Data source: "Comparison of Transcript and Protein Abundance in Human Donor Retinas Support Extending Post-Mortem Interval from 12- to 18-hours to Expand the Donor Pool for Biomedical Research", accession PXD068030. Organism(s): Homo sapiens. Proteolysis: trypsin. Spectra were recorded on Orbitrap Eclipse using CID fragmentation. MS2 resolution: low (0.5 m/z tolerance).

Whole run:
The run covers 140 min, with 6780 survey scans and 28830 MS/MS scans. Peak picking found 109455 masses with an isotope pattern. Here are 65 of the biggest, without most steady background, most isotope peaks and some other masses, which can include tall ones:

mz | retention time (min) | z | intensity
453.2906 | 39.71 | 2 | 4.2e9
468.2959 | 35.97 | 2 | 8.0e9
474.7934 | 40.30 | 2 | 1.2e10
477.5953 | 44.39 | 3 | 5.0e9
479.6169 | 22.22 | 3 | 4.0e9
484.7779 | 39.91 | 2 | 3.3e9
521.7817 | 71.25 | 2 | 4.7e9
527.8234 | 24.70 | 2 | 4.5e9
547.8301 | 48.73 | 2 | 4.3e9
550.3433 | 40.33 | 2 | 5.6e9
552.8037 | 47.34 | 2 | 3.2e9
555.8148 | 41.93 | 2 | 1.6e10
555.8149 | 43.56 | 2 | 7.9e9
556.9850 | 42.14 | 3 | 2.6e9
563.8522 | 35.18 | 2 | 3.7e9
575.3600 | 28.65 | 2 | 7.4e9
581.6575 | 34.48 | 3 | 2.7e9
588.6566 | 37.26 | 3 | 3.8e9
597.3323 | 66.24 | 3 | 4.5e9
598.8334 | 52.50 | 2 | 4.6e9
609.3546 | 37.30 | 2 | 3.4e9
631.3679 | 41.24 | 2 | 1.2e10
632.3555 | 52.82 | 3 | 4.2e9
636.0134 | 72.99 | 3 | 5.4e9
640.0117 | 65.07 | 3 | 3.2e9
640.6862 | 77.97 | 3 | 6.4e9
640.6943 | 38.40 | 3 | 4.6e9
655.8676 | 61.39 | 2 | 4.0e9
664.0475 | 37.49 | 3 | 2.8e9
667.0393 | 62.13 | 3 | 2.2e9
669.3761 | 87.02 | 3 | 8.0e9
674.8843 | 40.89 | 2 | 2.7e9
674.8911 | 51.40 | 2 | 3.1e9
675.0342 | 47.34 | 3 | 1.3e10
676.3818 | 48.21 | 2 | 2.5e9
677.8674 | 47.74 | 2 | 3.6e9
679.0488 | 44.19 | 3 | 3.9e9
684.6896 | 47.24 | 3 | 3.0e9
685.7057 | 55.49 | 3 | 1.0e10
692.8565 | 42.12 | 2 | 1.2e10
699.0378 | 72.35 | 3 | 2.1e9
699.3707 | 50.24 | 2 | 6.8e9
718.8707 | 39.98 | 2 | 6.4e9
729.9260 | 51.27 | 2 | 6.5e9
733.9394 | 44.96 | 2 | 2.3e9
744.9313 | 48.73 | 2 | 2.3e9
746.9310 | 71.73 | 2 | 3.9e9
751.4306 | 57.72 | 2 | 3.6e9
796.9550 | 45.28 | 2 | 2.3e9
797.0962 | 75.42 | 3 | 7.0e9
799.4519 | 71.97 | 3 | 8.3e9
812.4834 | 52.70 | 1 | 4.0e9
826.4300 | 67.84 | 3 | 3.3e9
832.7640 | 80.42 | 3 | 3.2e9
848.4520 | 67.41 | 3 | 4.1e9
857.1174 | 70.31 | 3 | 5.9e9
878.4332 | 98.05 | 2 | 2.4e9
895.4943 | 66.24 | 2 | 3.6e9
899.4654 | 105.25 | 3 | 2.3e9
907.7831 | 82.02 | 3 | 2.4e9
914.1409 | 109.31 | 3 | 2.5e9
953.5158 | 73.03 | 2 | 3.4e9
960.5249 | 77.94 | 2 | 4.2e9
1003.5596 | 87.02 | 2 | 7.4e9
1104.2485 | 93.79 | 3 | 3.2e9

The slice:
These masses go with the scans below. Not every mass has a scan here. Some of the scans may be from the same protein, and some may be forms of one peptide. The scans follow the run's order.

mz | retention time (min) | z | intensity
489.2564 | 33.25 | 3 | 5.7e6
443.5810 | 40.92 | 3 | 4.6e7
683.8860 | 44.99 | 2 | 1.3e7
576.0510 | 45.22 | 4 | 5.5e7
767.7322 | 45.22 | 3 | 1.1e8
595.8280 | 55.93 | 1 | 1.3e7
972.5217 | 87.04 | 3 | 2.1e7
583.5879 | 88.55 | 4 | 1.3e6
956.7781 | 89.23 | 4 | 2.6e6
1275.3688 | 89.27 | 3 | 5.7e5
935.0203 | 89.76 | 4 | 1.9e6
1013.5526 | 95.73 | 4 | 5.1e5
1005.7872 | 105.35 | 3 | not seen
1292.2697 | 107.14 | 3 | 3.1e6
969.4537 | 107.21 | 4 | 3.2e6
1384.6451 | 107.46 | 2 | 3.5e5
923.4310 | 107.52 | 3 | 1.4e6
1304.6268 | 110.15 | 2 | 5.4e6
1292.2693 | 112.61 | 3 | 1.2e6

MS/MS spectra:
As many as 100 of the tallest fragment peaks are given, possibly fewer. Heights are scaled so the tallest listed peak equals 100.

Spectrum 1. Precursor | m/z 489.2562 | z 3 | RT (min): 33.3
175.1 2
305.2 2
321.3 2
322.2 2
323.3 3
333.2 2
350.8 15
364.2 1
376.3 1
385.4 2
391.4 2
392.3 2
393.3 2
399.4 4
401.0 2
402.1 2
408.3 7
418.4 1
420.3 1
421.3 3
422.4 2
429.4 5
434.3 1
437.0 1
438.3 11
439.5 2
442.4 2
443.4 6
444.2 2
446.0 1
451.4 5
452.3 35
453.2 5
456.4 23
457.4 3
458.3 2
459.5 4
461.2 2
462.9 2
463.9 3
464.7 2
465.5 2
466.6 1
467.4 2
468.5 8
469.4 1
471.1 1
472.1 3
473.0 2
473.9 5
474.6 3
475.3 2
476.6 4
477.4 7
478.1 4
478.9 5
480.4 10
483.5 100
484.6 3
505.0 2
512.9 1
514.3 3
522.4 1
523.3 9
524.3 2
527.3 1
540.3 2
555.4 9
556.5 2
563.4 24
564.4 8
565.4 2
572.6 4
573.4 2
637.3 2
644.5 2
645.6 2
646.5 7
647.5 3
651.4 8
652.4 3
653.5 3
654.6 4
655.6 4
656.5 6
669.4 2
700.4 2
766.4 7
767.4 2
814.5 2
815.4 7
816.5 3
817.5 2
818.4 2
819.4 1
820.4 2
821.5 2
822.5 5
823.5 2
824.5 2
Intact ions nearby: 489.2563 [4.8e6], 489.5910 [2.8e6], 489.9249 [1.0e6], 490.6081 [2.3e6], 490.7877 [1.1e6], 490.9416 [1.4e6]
Top candidate: (+304.21)-SMQN(+0.98)HAAVFR - near certain, 98%
Protein: Succinate dehydrogenase [ubiquinone] flavoprotein subunit, mitochondrial (SDHA, P31040)
Peak assignments: 322.2 y2+, 421.3 y3+, 563.4 y5+, 350.8 y6++, 815.4 y7+, 408.3 y7++, 392.3 b1+, 651.4 b3+, 766.4 b4+, 452.3 b5++, 523.3 b2+ or b7++, 483.5 precursor-H2O+++, 564.4 y5+ iso1, 652.4 b3+ iso1, 767.4 b4+ iso1, 816.5 y7+ iso1

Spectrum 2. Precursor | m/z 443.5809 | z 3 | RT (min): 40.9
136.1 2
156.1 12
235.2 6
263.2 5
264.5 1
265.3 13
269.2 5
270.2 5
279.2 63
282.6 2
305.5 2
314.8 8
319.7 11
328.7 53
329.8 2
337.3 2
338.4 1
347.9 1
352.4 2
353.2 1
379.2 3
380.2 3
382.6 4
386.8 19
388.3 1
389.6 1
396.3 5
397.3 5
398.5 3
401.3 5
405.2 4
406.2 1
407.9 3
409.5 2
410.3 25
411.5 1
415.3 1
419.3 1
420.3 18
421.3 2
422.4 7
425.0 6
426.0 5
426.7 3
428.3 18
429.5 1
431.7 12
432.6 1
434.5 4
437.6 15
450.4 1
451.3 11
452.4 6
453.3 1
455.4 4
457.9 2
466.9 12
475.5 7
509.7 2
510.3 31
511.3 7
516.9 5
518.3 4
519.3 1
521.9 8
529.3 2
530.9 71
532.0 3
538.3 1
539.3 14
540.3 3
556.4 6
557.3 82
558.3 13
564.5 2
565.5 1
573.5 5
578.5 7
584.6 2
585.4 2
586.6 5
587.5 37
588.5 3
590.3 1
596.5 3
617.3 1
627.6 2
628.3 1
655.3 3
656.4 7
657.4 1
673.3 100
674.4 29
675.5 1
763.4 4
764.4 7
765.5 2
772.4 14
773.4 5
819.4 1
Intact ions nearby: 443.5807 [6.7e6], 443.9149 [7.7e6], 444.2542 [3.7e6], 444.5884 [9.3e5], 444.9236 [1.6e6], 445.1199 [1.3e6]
Top candidate: (+304.21)-DHVYLQLH - near certain, 99%
Protein: Succinate dehydrogenase [ubiquinone] flavoprotein subunit, mitochondrial (SDHA, P31040)
Peak assignments: 156.1 y1+, 269.2 y2+, 510.3 y4+, 673.3 y5+, 337.3 y5++, 772.4 y6+, 386.8 y6++, 455.4 y7++, 420.3 b1+, 557.3 b2+, 279.2 b2++, 656.4 b3+, 328.7 b3++, 410.3 b4++, 466.9 b5++, 530.9 b6++, 587.5 b7++, 379.2 y3-H2O+, 539.3 b2-H2O+, 437.6 precursor-H2O+++, 421.3 b1+ iso1, 511.3 y4+ iso1, 540.3 b2-H2O+ iso1, 558.3 b2+ iso1, 657.4 b3+ iso1, 674.4 y5+ iso1, 773.4 y6+ iso1

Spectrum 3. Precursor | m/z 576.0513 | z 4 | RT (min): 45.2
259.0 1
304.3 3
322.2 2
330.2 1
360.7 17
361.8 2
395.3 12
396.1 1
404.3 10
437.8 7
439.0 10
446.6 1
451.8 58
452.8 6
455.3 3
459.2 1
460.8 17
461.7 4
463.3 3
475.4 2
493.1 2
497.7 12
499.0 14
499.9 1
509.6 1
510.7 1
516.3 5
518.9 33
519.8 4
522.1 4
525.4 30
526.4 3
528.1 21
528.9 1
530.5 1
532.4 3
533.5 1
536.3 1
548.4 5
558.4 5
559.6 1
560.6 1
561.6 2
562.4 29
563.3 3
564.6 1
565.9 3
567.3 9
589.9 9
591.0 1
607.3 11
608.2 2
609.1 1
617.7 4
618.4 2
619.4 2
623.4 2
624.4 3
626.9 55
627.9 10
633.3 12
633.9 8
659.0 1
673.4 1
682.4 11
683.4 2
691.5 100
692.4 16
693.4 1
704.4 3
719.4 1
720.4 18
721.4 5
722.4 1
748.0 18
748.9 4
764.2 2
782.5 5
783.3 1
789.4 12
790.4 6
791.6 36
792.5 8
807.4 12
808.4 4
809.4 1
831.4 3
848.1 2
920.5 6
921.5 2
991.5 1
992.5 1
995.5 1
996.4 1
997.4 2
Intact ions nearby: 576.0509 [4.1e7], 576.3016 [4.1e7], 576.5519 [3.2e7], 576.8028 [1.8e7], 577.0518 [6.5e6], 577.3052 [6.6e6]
Top candidate: (+304.21)-AC(+57.02)ALSIEESC(+57.02)RPGDK(+304.21) - near certain, 99%
Protein: Succinate dehydrogenase [ubiquinone] flavoprotein subunit, mitochondrial (SDHA, P31040)
Peak assignments: 439.0 y5++, 518.9 y6++, 562.4 y7++, 626.9 y8++, 691.5 y9++, 748.0 y10++, 499.0 y10+++, 528.1 y11+++, 607.3 b3+, 807.4 b5+, 404.3 b5++, 920.5 b6+, 525.4 b7++, 589.9 b8++, 633.3 b9++, 548.4 y2-H2O+, 682.4 y9-H2O++, 789.4 b5-H2O+, 516.3 b7-H2O++, 624.4 b9-H2O++, 704.4 b10-H2O++, 360.7 y4++ or b4++, 720.4 y4+ or b4+, 791.6 y11++ or b11++, 608.2 b3+ iso1, 790.4 b5-H2O+ iso1, 808.4 b5+ iso1, 921.5 b6+ iso1

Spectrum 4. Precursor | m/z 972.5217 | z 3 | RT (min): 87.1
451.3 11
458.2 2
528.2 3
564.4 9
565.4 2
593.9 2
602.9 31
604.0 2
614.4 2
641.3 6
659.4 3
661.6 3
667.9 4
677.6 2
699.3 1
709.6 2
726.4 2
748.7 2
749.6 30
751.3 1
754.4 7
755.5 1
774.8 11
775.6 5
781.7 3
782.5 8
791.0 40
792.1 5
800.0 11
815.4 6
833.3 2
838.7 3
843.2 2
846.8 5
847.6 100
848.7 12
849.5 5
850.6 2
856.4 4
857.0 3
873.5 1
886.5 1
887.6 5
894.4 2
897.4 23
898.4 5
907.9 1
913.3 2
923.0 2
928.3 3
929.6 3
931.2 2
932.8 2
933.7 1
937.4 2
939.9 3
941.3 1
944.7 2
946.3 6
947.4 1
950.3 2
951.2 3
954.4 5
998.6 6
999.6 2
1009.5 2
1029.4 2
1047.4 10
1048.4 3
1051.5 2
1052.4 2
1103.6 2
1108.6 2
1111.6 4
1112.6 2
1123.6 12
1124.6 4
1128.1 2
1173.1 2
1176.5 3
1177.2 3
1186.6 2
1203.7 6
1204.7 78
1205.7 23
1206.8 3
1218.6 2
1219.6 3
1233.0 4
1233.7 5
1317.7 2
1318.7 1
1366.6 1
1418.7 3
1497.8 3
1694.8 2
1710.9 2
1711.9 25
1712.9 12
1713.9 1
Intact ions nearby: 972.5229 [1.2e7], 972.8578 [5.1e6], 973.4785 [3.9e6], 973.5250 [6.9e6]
Top candidate: (+304.21)-VVYDLDNPNYTIPEEGDILK(+304.21) - near certain, 99%
Protein: Cytosolic carboxypeptidase 1 (AGTPBP1, Q9UPW5)
Peak assignments: 451.3 y1+, 564.4 y2+, 677.6 y3+, 849.5 y5+, 1204.7 y8+, 602.9 y8++, 1317.7 y9+, 1418.7 y10+, 897.4 y13++, 1009.5 b6+, 1123.6 b7+, 1497.8 b10+, 749.6 b10++, 800.0 b11++, 1711.9 b12+, 856.4 b12++, 1176.5 b18++, 782.5 y11-H2O++, 1203.7 b8-NH3+, 791.0 b11-H2O++, 847.6 b12-H2O++, 565.4 y2+ iso1, 850.6 y5+ iso1, 1124.6 b7+ iso1, 1205.7 y8+ iso1, 1318.7 y9+ iso1, 1712.9 b12+ iso1

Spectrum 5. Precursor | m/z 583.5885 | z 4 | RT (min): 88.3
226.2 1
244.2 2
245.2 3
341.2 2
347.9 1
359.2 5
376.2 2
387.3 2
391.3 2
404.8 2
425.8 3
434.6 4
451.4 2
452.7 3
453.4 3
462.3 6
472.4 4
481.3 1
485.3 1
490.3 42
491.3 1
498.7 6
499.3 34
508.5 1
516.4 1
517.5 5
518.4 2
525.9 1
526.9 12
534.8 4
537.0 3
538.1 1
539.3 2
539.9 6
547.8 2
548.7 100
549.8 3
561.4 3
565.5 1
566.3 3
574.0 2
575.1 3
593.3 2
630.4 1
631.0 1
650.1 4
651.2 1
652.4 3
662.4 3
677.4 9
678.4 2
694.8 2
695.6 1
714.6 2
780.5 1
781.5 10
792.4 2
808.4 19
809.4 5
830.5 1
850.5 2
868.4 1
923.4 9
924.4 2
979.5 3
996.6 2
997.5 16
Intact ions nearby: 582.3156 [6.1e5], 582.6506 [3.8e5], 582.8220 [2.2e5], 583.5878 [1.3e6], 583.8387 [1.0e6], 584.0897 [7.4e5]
Top candidate: (+304.21)-EVEPALELLEPIDQK(+304.21) - very likely, 90%
Protein: Rab GDP dissociation inhibitor alpha (GDI1, P31150)
Peak assignments: 451.4 y1+, 452.7 y5++, 662.4 b3+, 537.0 b7++, 650.1 b9++, 561.4 y2-H2O+, 677.4 y3-NH3+, 678.4 y3-NH3+ iso1

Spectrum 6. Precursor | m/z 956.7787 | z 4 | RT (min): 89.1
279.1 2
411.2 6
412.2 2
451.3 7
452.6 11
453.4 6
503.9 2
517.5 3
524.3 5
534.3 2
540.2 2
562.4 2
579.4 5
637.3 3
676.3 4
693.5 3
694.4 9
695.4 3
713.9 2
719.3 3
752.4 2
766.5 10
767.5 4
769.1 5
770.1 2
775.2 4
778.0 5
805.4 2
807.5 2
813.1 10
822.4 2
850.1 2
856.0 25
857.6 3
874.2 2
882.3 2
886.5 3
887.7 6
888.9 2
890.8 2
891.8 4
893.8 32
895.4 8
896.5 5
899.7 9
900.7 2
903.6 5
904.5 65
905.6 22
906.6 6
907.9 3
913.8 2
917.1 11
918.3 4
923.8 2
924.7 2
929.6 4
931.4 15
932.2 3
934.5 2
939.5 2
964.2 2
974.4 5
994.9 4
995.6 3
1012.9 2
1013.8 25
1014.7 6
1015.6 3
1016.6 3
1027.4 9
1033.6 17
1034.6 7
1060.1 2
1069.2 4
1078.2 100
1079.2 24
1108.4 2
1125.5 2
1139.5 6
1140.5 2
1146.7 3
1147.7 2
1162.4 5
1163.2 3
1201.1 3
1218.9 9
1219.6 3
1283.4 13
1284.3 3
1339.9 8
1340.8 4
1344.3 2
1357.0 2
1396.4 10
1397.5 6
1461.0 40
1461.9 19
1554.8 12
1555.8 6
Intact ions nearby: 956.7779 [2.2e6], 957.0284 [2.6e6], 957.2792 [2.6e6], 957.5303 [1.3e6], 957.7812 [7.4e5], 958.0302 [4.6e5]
Compared with scan 5, this peptide measures about 1492.76 Da heavier. The peaks in common include scan 5's y1+ and y5++. Shifted by that mass, divided by the ion's charge: that scan's b7++ to 1283.4 (b18++ here), b9++ to 1396.4 (b20++ here).
Top candidate: (+304.21)-STTVETTDPEK(+304.21)EVEPALELLEPIDQK(+304.21) - near certain, 99%
Protein: Rab GDP dissociation inhibitor alpha (GDI1, P31150)
Peak assignments: 451.3 y1+, 579.4 y2+, 694.4 y3+, 904.5 y5+, 452.6 y5++, 1033.6 y6+, 1146.7 y7+, 693.5 b4+, 1139.5 b8+, 899.7 b11++, 1013.8 b13++, 1078.2 b14++, 1162.4 b16++, 1218.9 b17++, 1283.4 b18++, 1339.9 b19++, 1396.4 b20++, 1461.0 b21++, 562.4 y2-NH3+, 886.5 y5-H2O+, 1016.6 y6-NH3+, 1554.8 y11-H2O+, 695.4 y3+ iso1, 905.6 y5+ iso1, 1034.6 y6+ iso1, 1140.5 b8+ iso1, 1147.7 y7+ iso1, 1555.8 y11-H2O+ iso1

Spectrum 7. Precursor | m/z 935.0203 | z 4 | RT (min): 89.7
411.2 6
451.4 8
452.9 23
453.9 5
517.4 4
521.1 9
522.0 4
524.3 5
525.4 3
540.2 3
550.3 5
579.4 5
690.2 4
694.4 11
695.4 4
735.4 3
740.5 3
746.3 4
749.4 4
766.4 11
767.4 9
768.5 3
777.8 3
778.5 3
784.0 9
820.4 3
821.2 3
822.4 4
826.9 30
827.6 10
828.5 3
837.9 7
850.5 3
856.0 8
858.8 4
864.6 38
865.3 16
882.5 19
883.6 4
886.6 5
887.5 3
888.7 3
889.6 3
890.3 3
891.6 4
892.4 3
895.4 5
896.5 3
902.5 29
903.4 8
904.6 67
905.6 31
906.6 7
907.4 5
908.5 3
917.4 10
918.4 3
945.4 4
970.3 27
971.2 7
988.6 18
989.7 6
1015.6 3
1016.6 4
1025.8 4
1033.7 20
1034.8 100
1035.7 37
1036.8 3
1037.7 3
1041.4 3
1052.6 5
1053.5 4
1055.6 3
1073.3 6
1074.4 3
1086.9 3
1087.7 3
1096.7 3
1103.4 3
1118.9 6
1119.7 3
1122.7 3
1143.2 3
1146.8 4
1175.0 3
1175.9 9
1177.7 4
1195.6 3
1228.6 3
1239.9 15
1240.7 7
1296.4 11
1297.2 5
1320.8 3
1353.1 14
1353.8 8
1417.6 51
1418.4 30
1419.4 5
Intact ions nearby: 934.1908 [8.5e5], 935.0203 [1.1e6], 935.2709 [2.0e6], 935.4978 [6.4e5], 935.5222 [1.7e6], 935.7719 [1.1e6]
Relative to scan 6, this peptide measures about 87.03 Da lighter. Recurring here: scan 6's y1+, y2+, y3+, y5+, y5++, y6+ and y7+. Shifted by that mass, divided by the ion's charge: that scan's b8+ to 1052.6 (b7+ here), b11++ to 856.0 (b10++ here), b13++ to 970.3 (b12++ here), b14++ to 1034.8 (b13++ here), b18++ to 1239.9 (b17++ here).
Top candidate: (+304.21)-TTVETTDPEK(+304.21)EVEPALELLEPIDQK(+304.21) - near certain, 99%
Protein: Rab GDP dissociation inhibitor alpha (GDI1, P31150)
Peak assignments: 451.4 y1+, 579.4 y2+, 694.4 y3+, 904.6 y5+, 452.9 y5++, 1033.7 y6+, 1146.8 y7+, 735.4 b4+, 1052.6 b7+, 856.0 b10++, 970.3 b12++, 1034.8 b13++, 1239.9 b17++, 1296.4 b18++, 1353.1 b19++, 1417.6 b20++, 886.6 y5-H2O+, 695.4 y3+ iso1, 887.5 y5-H2O+ iso1, 905.6 y5+ iso1, 1053.5 b7+ iso1

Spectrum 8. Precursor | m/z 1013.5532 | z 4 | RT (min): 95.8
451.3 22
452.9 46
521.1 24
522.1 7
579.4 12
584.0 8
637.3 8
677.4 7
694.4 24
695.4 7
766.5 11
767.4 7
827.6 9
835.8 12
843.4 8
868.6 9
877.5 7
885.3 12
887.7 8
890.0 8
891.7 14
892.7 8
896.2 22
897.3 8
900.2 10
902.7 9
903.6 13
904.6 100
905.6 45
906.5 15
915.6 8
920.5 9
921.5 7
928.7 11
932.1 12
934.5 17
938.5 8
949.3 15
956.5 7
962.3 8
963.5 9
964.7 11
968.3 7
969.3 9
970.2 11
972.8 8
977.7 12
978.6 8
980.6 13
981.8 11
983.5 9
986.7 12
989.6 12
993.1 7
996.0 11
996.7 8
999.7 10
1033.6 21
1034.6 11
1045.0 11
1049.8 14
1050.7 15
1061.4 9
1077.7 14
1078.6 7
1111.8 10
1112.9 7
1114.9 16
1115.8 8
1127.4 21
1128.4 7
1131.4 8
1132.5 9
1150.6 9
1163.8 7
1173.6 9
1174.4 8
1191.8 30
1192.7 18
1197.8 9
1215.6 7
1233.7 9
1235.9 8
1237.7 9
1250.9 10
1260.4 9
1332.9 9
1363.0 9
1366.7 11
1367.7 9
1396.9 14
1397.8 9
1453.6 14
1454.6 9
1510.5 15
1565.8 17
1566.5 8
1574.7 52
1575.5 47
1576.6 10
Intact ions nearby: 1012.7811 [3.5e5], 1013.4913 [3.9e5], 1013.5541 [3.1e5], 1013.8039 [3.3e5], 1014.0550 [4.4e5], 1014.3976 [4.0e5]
Relative to scan 6, the neutral mass is about 227.10 Da heavier. Recurring here: that scan's y1+, y2+, y3+, y5+, y5++ and y6+. Moved by the same mass, divided by the ion's charge: that scan's b4+ to 920.5 (b9+ here), b8+ to 1366.7 (b13+ here), b13++ to 1127.4 (b18++ here), b14++ to 1191.8 (b19++ here), b18++ to 1396.9 (b23++ here).
Top candidate: YIAIASTTVETTDPEK(+304.21)EVEPALELLEPIDQK(+304.21) - near certain, 99%
Protein: Rab GDP dissociation inhibitor alpha (GDI1, P31150)
Peak assignments: 451.3 y1+, 579.4 y2+, 694.4 y3+, 904.6 y5+, 452.9 y5++, 1033.6 y6+, 900.2 y13++, 1566.5 y22++, 920.5 b9+, 1150.6 b11+, 1366.7 b13+, 1127.4 b18++, 1191.8 b19++, 1396.9 b23++, 1453.6 b24++, 1574.7 b26++, 677.4 y3-NH3+, 1233.7 b12-H2O+, 1077.7 b17++ or y23+++, 695.4 y3+ iso1, 905.6 y5+ iso1, 1034.6 y6+ iso1, 1367.7 b13+ iso1

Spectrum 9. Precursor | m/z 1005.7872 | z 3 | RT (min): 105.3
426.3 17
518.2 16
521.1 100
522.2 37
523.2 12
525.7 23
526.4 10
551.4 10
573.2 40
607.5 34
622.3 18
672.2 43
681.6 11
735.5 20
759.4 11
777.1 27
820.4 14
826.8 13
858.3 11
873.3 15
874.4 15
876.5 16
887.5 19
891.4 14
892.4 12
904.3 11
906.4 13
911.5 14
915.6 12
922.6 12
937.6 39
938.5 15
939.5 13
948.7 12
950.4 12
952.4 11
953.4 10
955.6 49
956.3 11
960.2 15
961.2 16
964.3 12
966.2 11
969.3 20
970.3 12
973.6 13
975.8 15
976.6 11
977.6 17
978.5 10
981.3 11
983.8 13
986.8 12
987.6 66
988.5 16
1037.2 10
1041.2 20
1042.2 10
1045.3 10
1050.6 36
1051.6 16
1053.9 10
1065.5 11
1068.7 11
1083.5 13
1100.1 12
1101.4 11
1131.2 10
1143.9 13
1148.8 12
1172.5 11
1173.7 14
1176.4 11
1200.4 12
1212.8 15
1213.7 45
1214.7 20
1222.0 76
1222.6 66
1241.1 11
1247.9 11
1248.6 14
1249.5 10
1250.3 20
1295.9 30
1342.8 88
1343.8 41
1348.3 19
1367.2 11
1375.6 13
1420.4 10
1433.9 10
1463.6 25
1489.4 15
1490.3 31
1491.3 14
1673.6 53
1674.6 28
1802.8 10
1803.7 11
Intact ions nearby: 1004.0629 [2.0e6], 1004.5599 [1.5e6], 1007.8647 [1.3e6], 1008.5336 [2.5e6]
Top candidate: (+304.21)-FVAISDLYEPIDDGC(+57.02)ESQVFC(+57.02)SC(+57.02) - near certain, 99%
Protein: Rab GDP dissociation inhibitor alpha (GDI1, P31150)
Peak assignments: 426.3 y3+, 573.2 y4+, 672.2 y5+, 887.5 y7+, 1176.4 y9+, 1463.6 y12+, 1673.6 y14+, 1802.8 y15+, 551.4 b2+, 622.3 b3+, 735.5 b4+, 937.6 b6+, 1050.6 b7+, 1213.7 b8+, 607.5 b8++, 1342.8 b9+, 777.1 b11++, 1065.5 b16++, 1222.0 b19++, 1295.9 b20++, 1375.6 b21++, 911.5 b14-H2O++, 938.5 b6+ iso1, 1051.6 b7+ iso1, 1214.7 b8+ iso1, 1343.8 b9+ iso1, 1674.6 y14+ iso1, 1803.7 y15+ iso1

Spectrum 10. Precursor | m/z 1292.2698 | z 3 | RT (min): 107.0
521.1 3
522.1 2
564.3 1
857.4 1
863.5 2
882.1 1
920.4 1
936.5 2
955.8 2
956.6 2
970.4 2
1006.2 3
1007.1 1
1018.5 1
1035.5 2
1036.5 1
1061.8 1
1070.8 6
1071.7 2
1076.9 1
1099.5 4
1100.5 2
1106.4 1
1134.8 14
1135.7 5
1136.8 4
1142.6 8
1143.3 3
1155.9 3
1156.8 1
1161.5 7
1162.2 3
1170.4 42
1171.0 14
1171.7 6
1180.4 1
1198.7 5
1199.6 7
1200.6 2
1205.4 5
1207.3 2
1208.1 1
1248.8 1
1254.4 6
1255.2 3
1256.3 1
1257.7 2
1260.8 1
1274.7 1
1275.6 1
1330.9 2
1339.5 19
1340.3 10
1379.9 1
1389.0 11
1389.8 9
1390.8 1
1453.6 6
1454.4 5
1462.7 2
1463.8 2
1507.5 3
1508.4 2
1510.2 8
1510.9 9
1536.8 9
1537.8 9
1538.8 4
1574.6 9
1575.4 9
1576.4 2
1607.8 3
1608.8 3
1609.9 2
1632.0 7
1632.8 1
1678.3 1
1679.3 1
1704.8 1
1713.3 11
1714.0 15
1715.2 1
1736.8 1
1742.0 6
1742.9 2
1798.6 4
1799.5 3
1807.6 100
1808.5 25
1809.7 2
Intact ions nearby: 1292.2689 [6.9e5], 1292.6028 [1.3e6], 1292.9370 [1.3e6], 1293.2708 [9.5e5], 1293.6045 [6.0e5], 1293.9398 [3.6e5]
Top candidate: (+304.21)-GSDWLGDQDAIHYM(+15.99)TEQAPAAVVELENYGMPF - near certain, 99%
Protein: Succinate dehydrogenase [ubiquinone] flavoprotein subunit, mitochondrial (SDHA, P31040)
Peak assignments: 1099.5 y9+, 1536.8 y14+, 1607.8 y15+, 1714.0 y30++, 1006.2 b15++, 1070.8 b16++, 1134.8 b17++, 1170.4 b18++, 1339.5 b22++, 1389.0 b23++, 1510.2 b25++, 1574.6 b26++, 1713.3 b28++, 1100.5 y9+ iso1, 1537.8 y14+ iso1, 1608.8 y15+ iso1

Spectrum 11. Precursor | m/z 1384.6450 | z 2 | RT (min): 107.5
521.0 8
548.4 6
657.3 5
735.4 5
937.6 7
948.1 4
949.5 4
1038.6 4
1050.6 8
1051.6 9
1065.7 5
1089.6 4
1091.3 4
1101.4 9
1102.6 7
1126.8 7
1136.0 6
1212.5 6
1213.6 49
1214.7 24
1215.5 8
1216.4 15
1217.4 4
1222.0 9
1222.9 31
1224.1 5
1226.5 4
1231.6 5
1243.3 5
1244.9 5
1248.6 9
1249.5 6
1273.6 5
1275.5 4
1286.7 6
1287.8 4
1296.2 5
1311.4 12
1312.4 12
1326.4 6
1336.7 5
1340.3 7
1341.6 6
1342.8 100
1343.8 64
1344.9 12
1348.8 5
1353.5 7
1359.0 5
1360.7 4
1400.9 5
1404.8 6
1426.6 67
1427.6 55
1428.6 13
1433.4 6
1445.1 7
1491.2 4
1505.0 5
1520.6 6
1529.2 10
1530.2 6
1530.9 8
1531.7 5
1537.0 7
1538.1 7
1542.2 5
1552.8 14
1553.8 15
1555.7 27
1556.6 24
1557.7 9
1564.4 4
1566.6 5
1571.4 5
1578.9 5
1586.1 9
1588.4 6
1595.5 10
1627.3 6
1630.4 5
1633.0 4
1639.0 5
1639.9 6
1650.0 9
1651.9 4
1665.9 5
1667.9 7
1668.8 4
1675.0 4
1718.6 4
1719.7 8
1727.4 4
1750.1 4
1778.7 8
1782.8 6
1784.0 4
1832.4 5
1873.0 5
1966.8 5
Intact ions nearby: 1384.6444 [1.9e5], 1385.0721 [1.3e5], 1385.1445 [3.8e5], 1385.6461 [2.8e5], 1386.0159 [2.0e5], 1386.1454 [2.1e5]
Relative to scan 9, the neutral mass is about 247.06 Da lighter. Shared peaks include that scan's b4+, b6+, b7+, b8+ and b9+. Moved by the same mass: scan 9's y12+ to 1216.4 (y10+ here), y14+ to 1426.6 (y12+ here), y15+ to 1555.7 (y13+ here).
Top candidate: (+304.21)-FVAISDLYEPIDDGC(+57.02)ESQVFC(+57.02) - very likely, 85%
Protein: Rab GDP dissociation inhibitor alpha (GDI1, P31150)
Peak assignments: 1101.4 y9+, 1216.4 y10+, 1426.6 y12+, 1555.7 y13+, 1718.6 y14+, 735.4 b4+, 937.6 b6+, 1050.6 b7+, 1213.6 b8+, 1342.8 b9+, 1552.8 b11+, 1667.9 b12+, 1311.4 y11-H2O+, 1650.0 b12-H2O+, 1639.9 a12+, 1214.7 b8+ iso1, 1217.4 y10+ iso1, 1312.4 y11-H2O+ iso1, 1343.8 b9+ iso1, 1427.6 y12+ iso1, 1553.8 b11+ iso1, 1556.6 y13+ iso1, 1668.8 b12+ iso1

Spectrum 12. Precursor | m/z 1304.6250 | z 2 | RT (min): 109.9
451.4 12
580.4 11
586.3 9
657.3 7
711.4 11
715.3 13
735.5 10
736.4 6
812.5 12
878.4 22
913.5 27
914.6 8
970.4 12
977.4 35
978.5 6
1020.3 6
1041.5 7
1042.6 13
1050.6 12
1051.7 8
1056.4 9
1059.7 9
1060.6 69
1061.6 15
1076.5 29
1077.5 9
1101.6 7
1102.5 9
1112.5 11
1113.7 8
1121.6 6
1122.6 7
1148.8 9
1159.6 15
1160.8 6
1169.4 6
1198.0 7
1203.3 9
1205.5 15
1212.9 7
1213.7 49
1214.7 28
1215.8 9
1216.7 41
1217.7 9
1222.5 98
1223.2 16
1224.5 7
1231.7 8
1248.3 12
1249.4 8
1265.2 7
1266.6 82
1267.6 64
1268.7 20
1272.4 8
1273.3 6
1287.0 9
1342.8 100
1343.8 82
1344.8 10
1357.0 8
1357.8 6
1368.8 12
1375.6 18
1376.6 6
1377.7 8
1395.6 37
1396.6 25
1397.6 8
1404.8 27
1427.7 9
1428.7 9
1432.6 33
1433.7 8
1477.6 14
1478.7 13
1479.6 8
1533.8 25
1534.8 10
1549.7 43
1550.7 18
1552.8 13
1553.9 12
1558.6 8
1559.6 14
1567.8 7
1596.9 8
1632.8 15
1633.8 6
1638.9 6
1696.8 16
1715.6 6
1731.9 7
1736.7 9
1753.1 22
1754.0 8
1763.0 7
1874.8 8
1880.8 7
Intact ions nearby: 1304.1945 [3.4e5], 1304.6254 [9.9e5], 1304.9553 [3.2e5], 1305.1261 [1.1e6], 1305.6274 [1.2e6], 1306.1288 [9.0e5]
Against scan 11, the neutral mass is about 160.04 Da lighter. The peaks in common include scan 11's b4+, b7+, b8+, b9+ and b11+. Moved by the same mass: scan 11's y10+ to 1056.4 (y9+ here), y12+ to 1266.6 (y11+ here), y13+ to 1395.6 (y12+ here), y14+ to 1558.6 (y13+ here).
Top candidate: (+304.21)-FVAISDLYEPIDDGC(+57.02)ESQVF - likely, 80%
Protein: Rab GDP dissociation inhibitor alpha (GDI1, P31150), if the peptide is right
Peak assignments: 1056.4 y9+, 1169.4 y10+, 1266.6 y11+, 1395.6 y12+, 1558.6 y13+, 735.5 b4+, 1050.6 b7+, 1213.7 b8+, 1342.8 b9+, 1552.8 b11+, 1377.7 y12-H2O+, 1051.7 b7+ iso1, 1214.7 b8+ iso1, 1267.6 y11+ iso1, 1343.8 b9+ iso1, 1396.6 y12+ iso1, 1553.9 b11+ iso1

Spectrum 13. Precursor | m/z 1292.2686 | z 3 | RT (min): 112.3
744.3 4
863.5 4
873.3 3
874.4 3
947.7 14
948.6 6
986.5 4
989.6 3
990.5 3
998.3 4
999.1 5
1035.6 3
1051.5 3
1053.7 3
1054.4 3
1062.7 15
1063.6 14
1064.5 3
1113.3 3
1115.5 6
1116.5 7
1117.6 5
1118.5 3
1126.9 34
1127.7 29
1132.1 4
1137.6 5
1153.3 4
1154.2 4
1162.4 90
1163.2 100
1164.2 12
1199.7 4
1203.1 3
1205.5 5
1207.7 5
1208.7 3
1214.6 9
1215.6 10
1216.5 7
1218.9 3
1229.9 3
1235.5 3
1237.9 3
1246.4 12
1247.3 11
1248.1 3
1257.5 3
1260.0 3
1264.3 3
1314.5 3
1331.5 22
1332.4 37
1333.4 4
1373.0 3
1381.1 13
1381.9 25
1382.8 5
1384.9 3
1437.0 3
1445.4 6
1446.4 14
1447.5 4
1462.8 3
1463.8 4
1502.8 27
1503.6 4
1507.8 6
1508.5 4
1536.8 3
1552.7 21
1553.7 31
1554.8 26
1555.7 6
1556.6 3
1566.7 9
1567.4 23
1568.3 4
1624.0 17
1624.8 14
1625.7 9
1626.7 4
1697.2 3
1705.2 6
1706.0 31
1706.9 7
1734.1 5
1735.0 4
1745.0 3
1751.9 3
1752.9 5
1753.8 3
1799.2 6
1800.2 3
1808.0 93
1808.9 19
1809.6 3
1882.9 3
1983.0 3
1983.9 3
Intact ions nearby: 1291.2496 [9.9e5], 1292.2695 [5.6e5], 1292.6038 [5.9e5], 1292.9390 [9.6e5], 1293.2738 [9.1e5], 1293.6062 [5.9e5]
Top candidate: (+304.21)-GSDWLGDQDAIHYMTEQAPAAVVELENYGM(+15.99)PF - likely, 70%; else (+304.21)-GSDWLGDQDAIHYMTEQAPAAVVELENYGMP(+15.99)F - long shot, 25%
The peaks do not settle the modification site.
Protein: Succinate dehydrogenase [ubiquinone] flavoprotein subunit, mitochondrial (SDHA, P31040)
Peak assignments for the leading candidate: 744.3 y6+, 873.3 y7+, 986.5 y8+, 1115.5 y9+, 1214.6 y10+, 1552.7 y14+, 1751.9 y16+, 863.5 b5+, 1035.6 b7+, 1462.8 b11+, 947.7 b14++, 1062.7 b16++, 1126.9 b17++, 1162.4 b18++, 1246.4 b20++, 1381.1 b23++, 1566.7 b26++, 1331.5 b22++ or b10-H2O+

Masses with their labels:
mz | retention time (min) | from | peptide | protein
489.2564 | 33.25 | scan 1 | (+304.21)-SMQN(+0.98)HAAVFR | SDHA
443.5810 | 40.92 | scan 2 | (+304.21)-DHVYLQLH | SDHA
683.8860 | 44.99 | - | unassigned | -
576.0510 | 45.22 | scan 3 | (+304.21)-AC(+57.02)ALSIEESC(+57.02)RPGDK(+304.21) | SDHA
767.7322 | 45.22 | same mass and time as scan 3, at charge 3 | (+304.21)-AC(+57.02)ALSIEESC(+57.02)RPGDK(+304.21) | SDHA
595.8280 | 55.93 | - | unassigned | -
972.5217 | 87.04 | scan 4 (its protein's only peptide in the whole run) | (+304.21)-VVYDLDNPNYTIPEEGDILK(+304.21) | AGTPBP1 (rests on one peptide)
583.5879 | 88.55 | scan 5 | (+304.21)-EVEPALELLEPIDQK(+304.21) | GDI1
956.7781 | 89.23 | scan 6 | (+304.21)-STTVETTDPEK(+304.21)EVEPALELLEPIDQK(+304.21) | GDI1
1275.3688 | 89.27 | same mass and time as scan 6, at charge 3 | (+304.21)-STTVETTDPEK(+304.21)EVEPALELLEPIDQK(+304.21) | GDI1
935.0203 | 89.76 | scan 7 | (+304.21)-TTVETTDPEK(+304.21)EVEPALELLEPIDQK(+304.21) | GDI1
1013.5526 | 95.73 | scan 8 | YIAIASTTVETTDPEK(+304.21)EVEPALELLEPIDQK(+304.21) | GDI1
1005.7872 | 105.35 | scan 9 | (+304.21)-FVAISDLYEPIDDGC(+57.02)ESQVFC(+57.02)SC(+57.02) | GDI1
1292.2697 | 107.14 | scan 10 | (+304.21)-GSDWLGDQDAIHYM(+15.99)TEQAPAAVVELENYGMPF | SDHA
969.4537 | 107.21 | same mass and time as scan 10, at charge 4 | (+304.21)-GSDWLGDQDAIHYM(+15.99)TEQAPAAVVELENYGMPF | SDHA
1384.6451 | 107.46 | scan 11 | (+304.21)-FVAISDLYEPIDDGC(+57.02)ESQVFC(+57.02) | GDI1
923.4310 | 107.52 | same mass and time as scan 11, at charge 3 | (+304.21)-FVAISDLYEPIDDGC(+57.02)ESQVFC(+57.02) | GDI1
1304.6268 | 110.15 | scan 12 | (+304.21)-FVAISDLYEPIDDGC(+57.02)ESQVF (uncertain) | GDI1, if the peptide is right
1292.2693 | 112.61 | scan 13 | (+304.21)-GSDWLGDQDAIHYMTEQAPAAVVELENYGM(+15.99)PF (site uncertain) | SDHA

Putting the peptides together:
- Scans 1, 2, 3, 10 and 13: 4 peptides of Succinate dehydrogenase [ubiquinone] flavoprotein subunit, mitochondrial (SDHA, P31040). These scans cover residues 129-160, 362-369, 466-480 and 518-527 of its 664 residues.
- Scans 5, 6, 7, 8, 9 and 11: 6 peptides of Rab GDP dissociation inhibitor alpha (GDI1, P31150). These scans cover residues 349-402 of its 447 residues. Scan 12 may belong here too.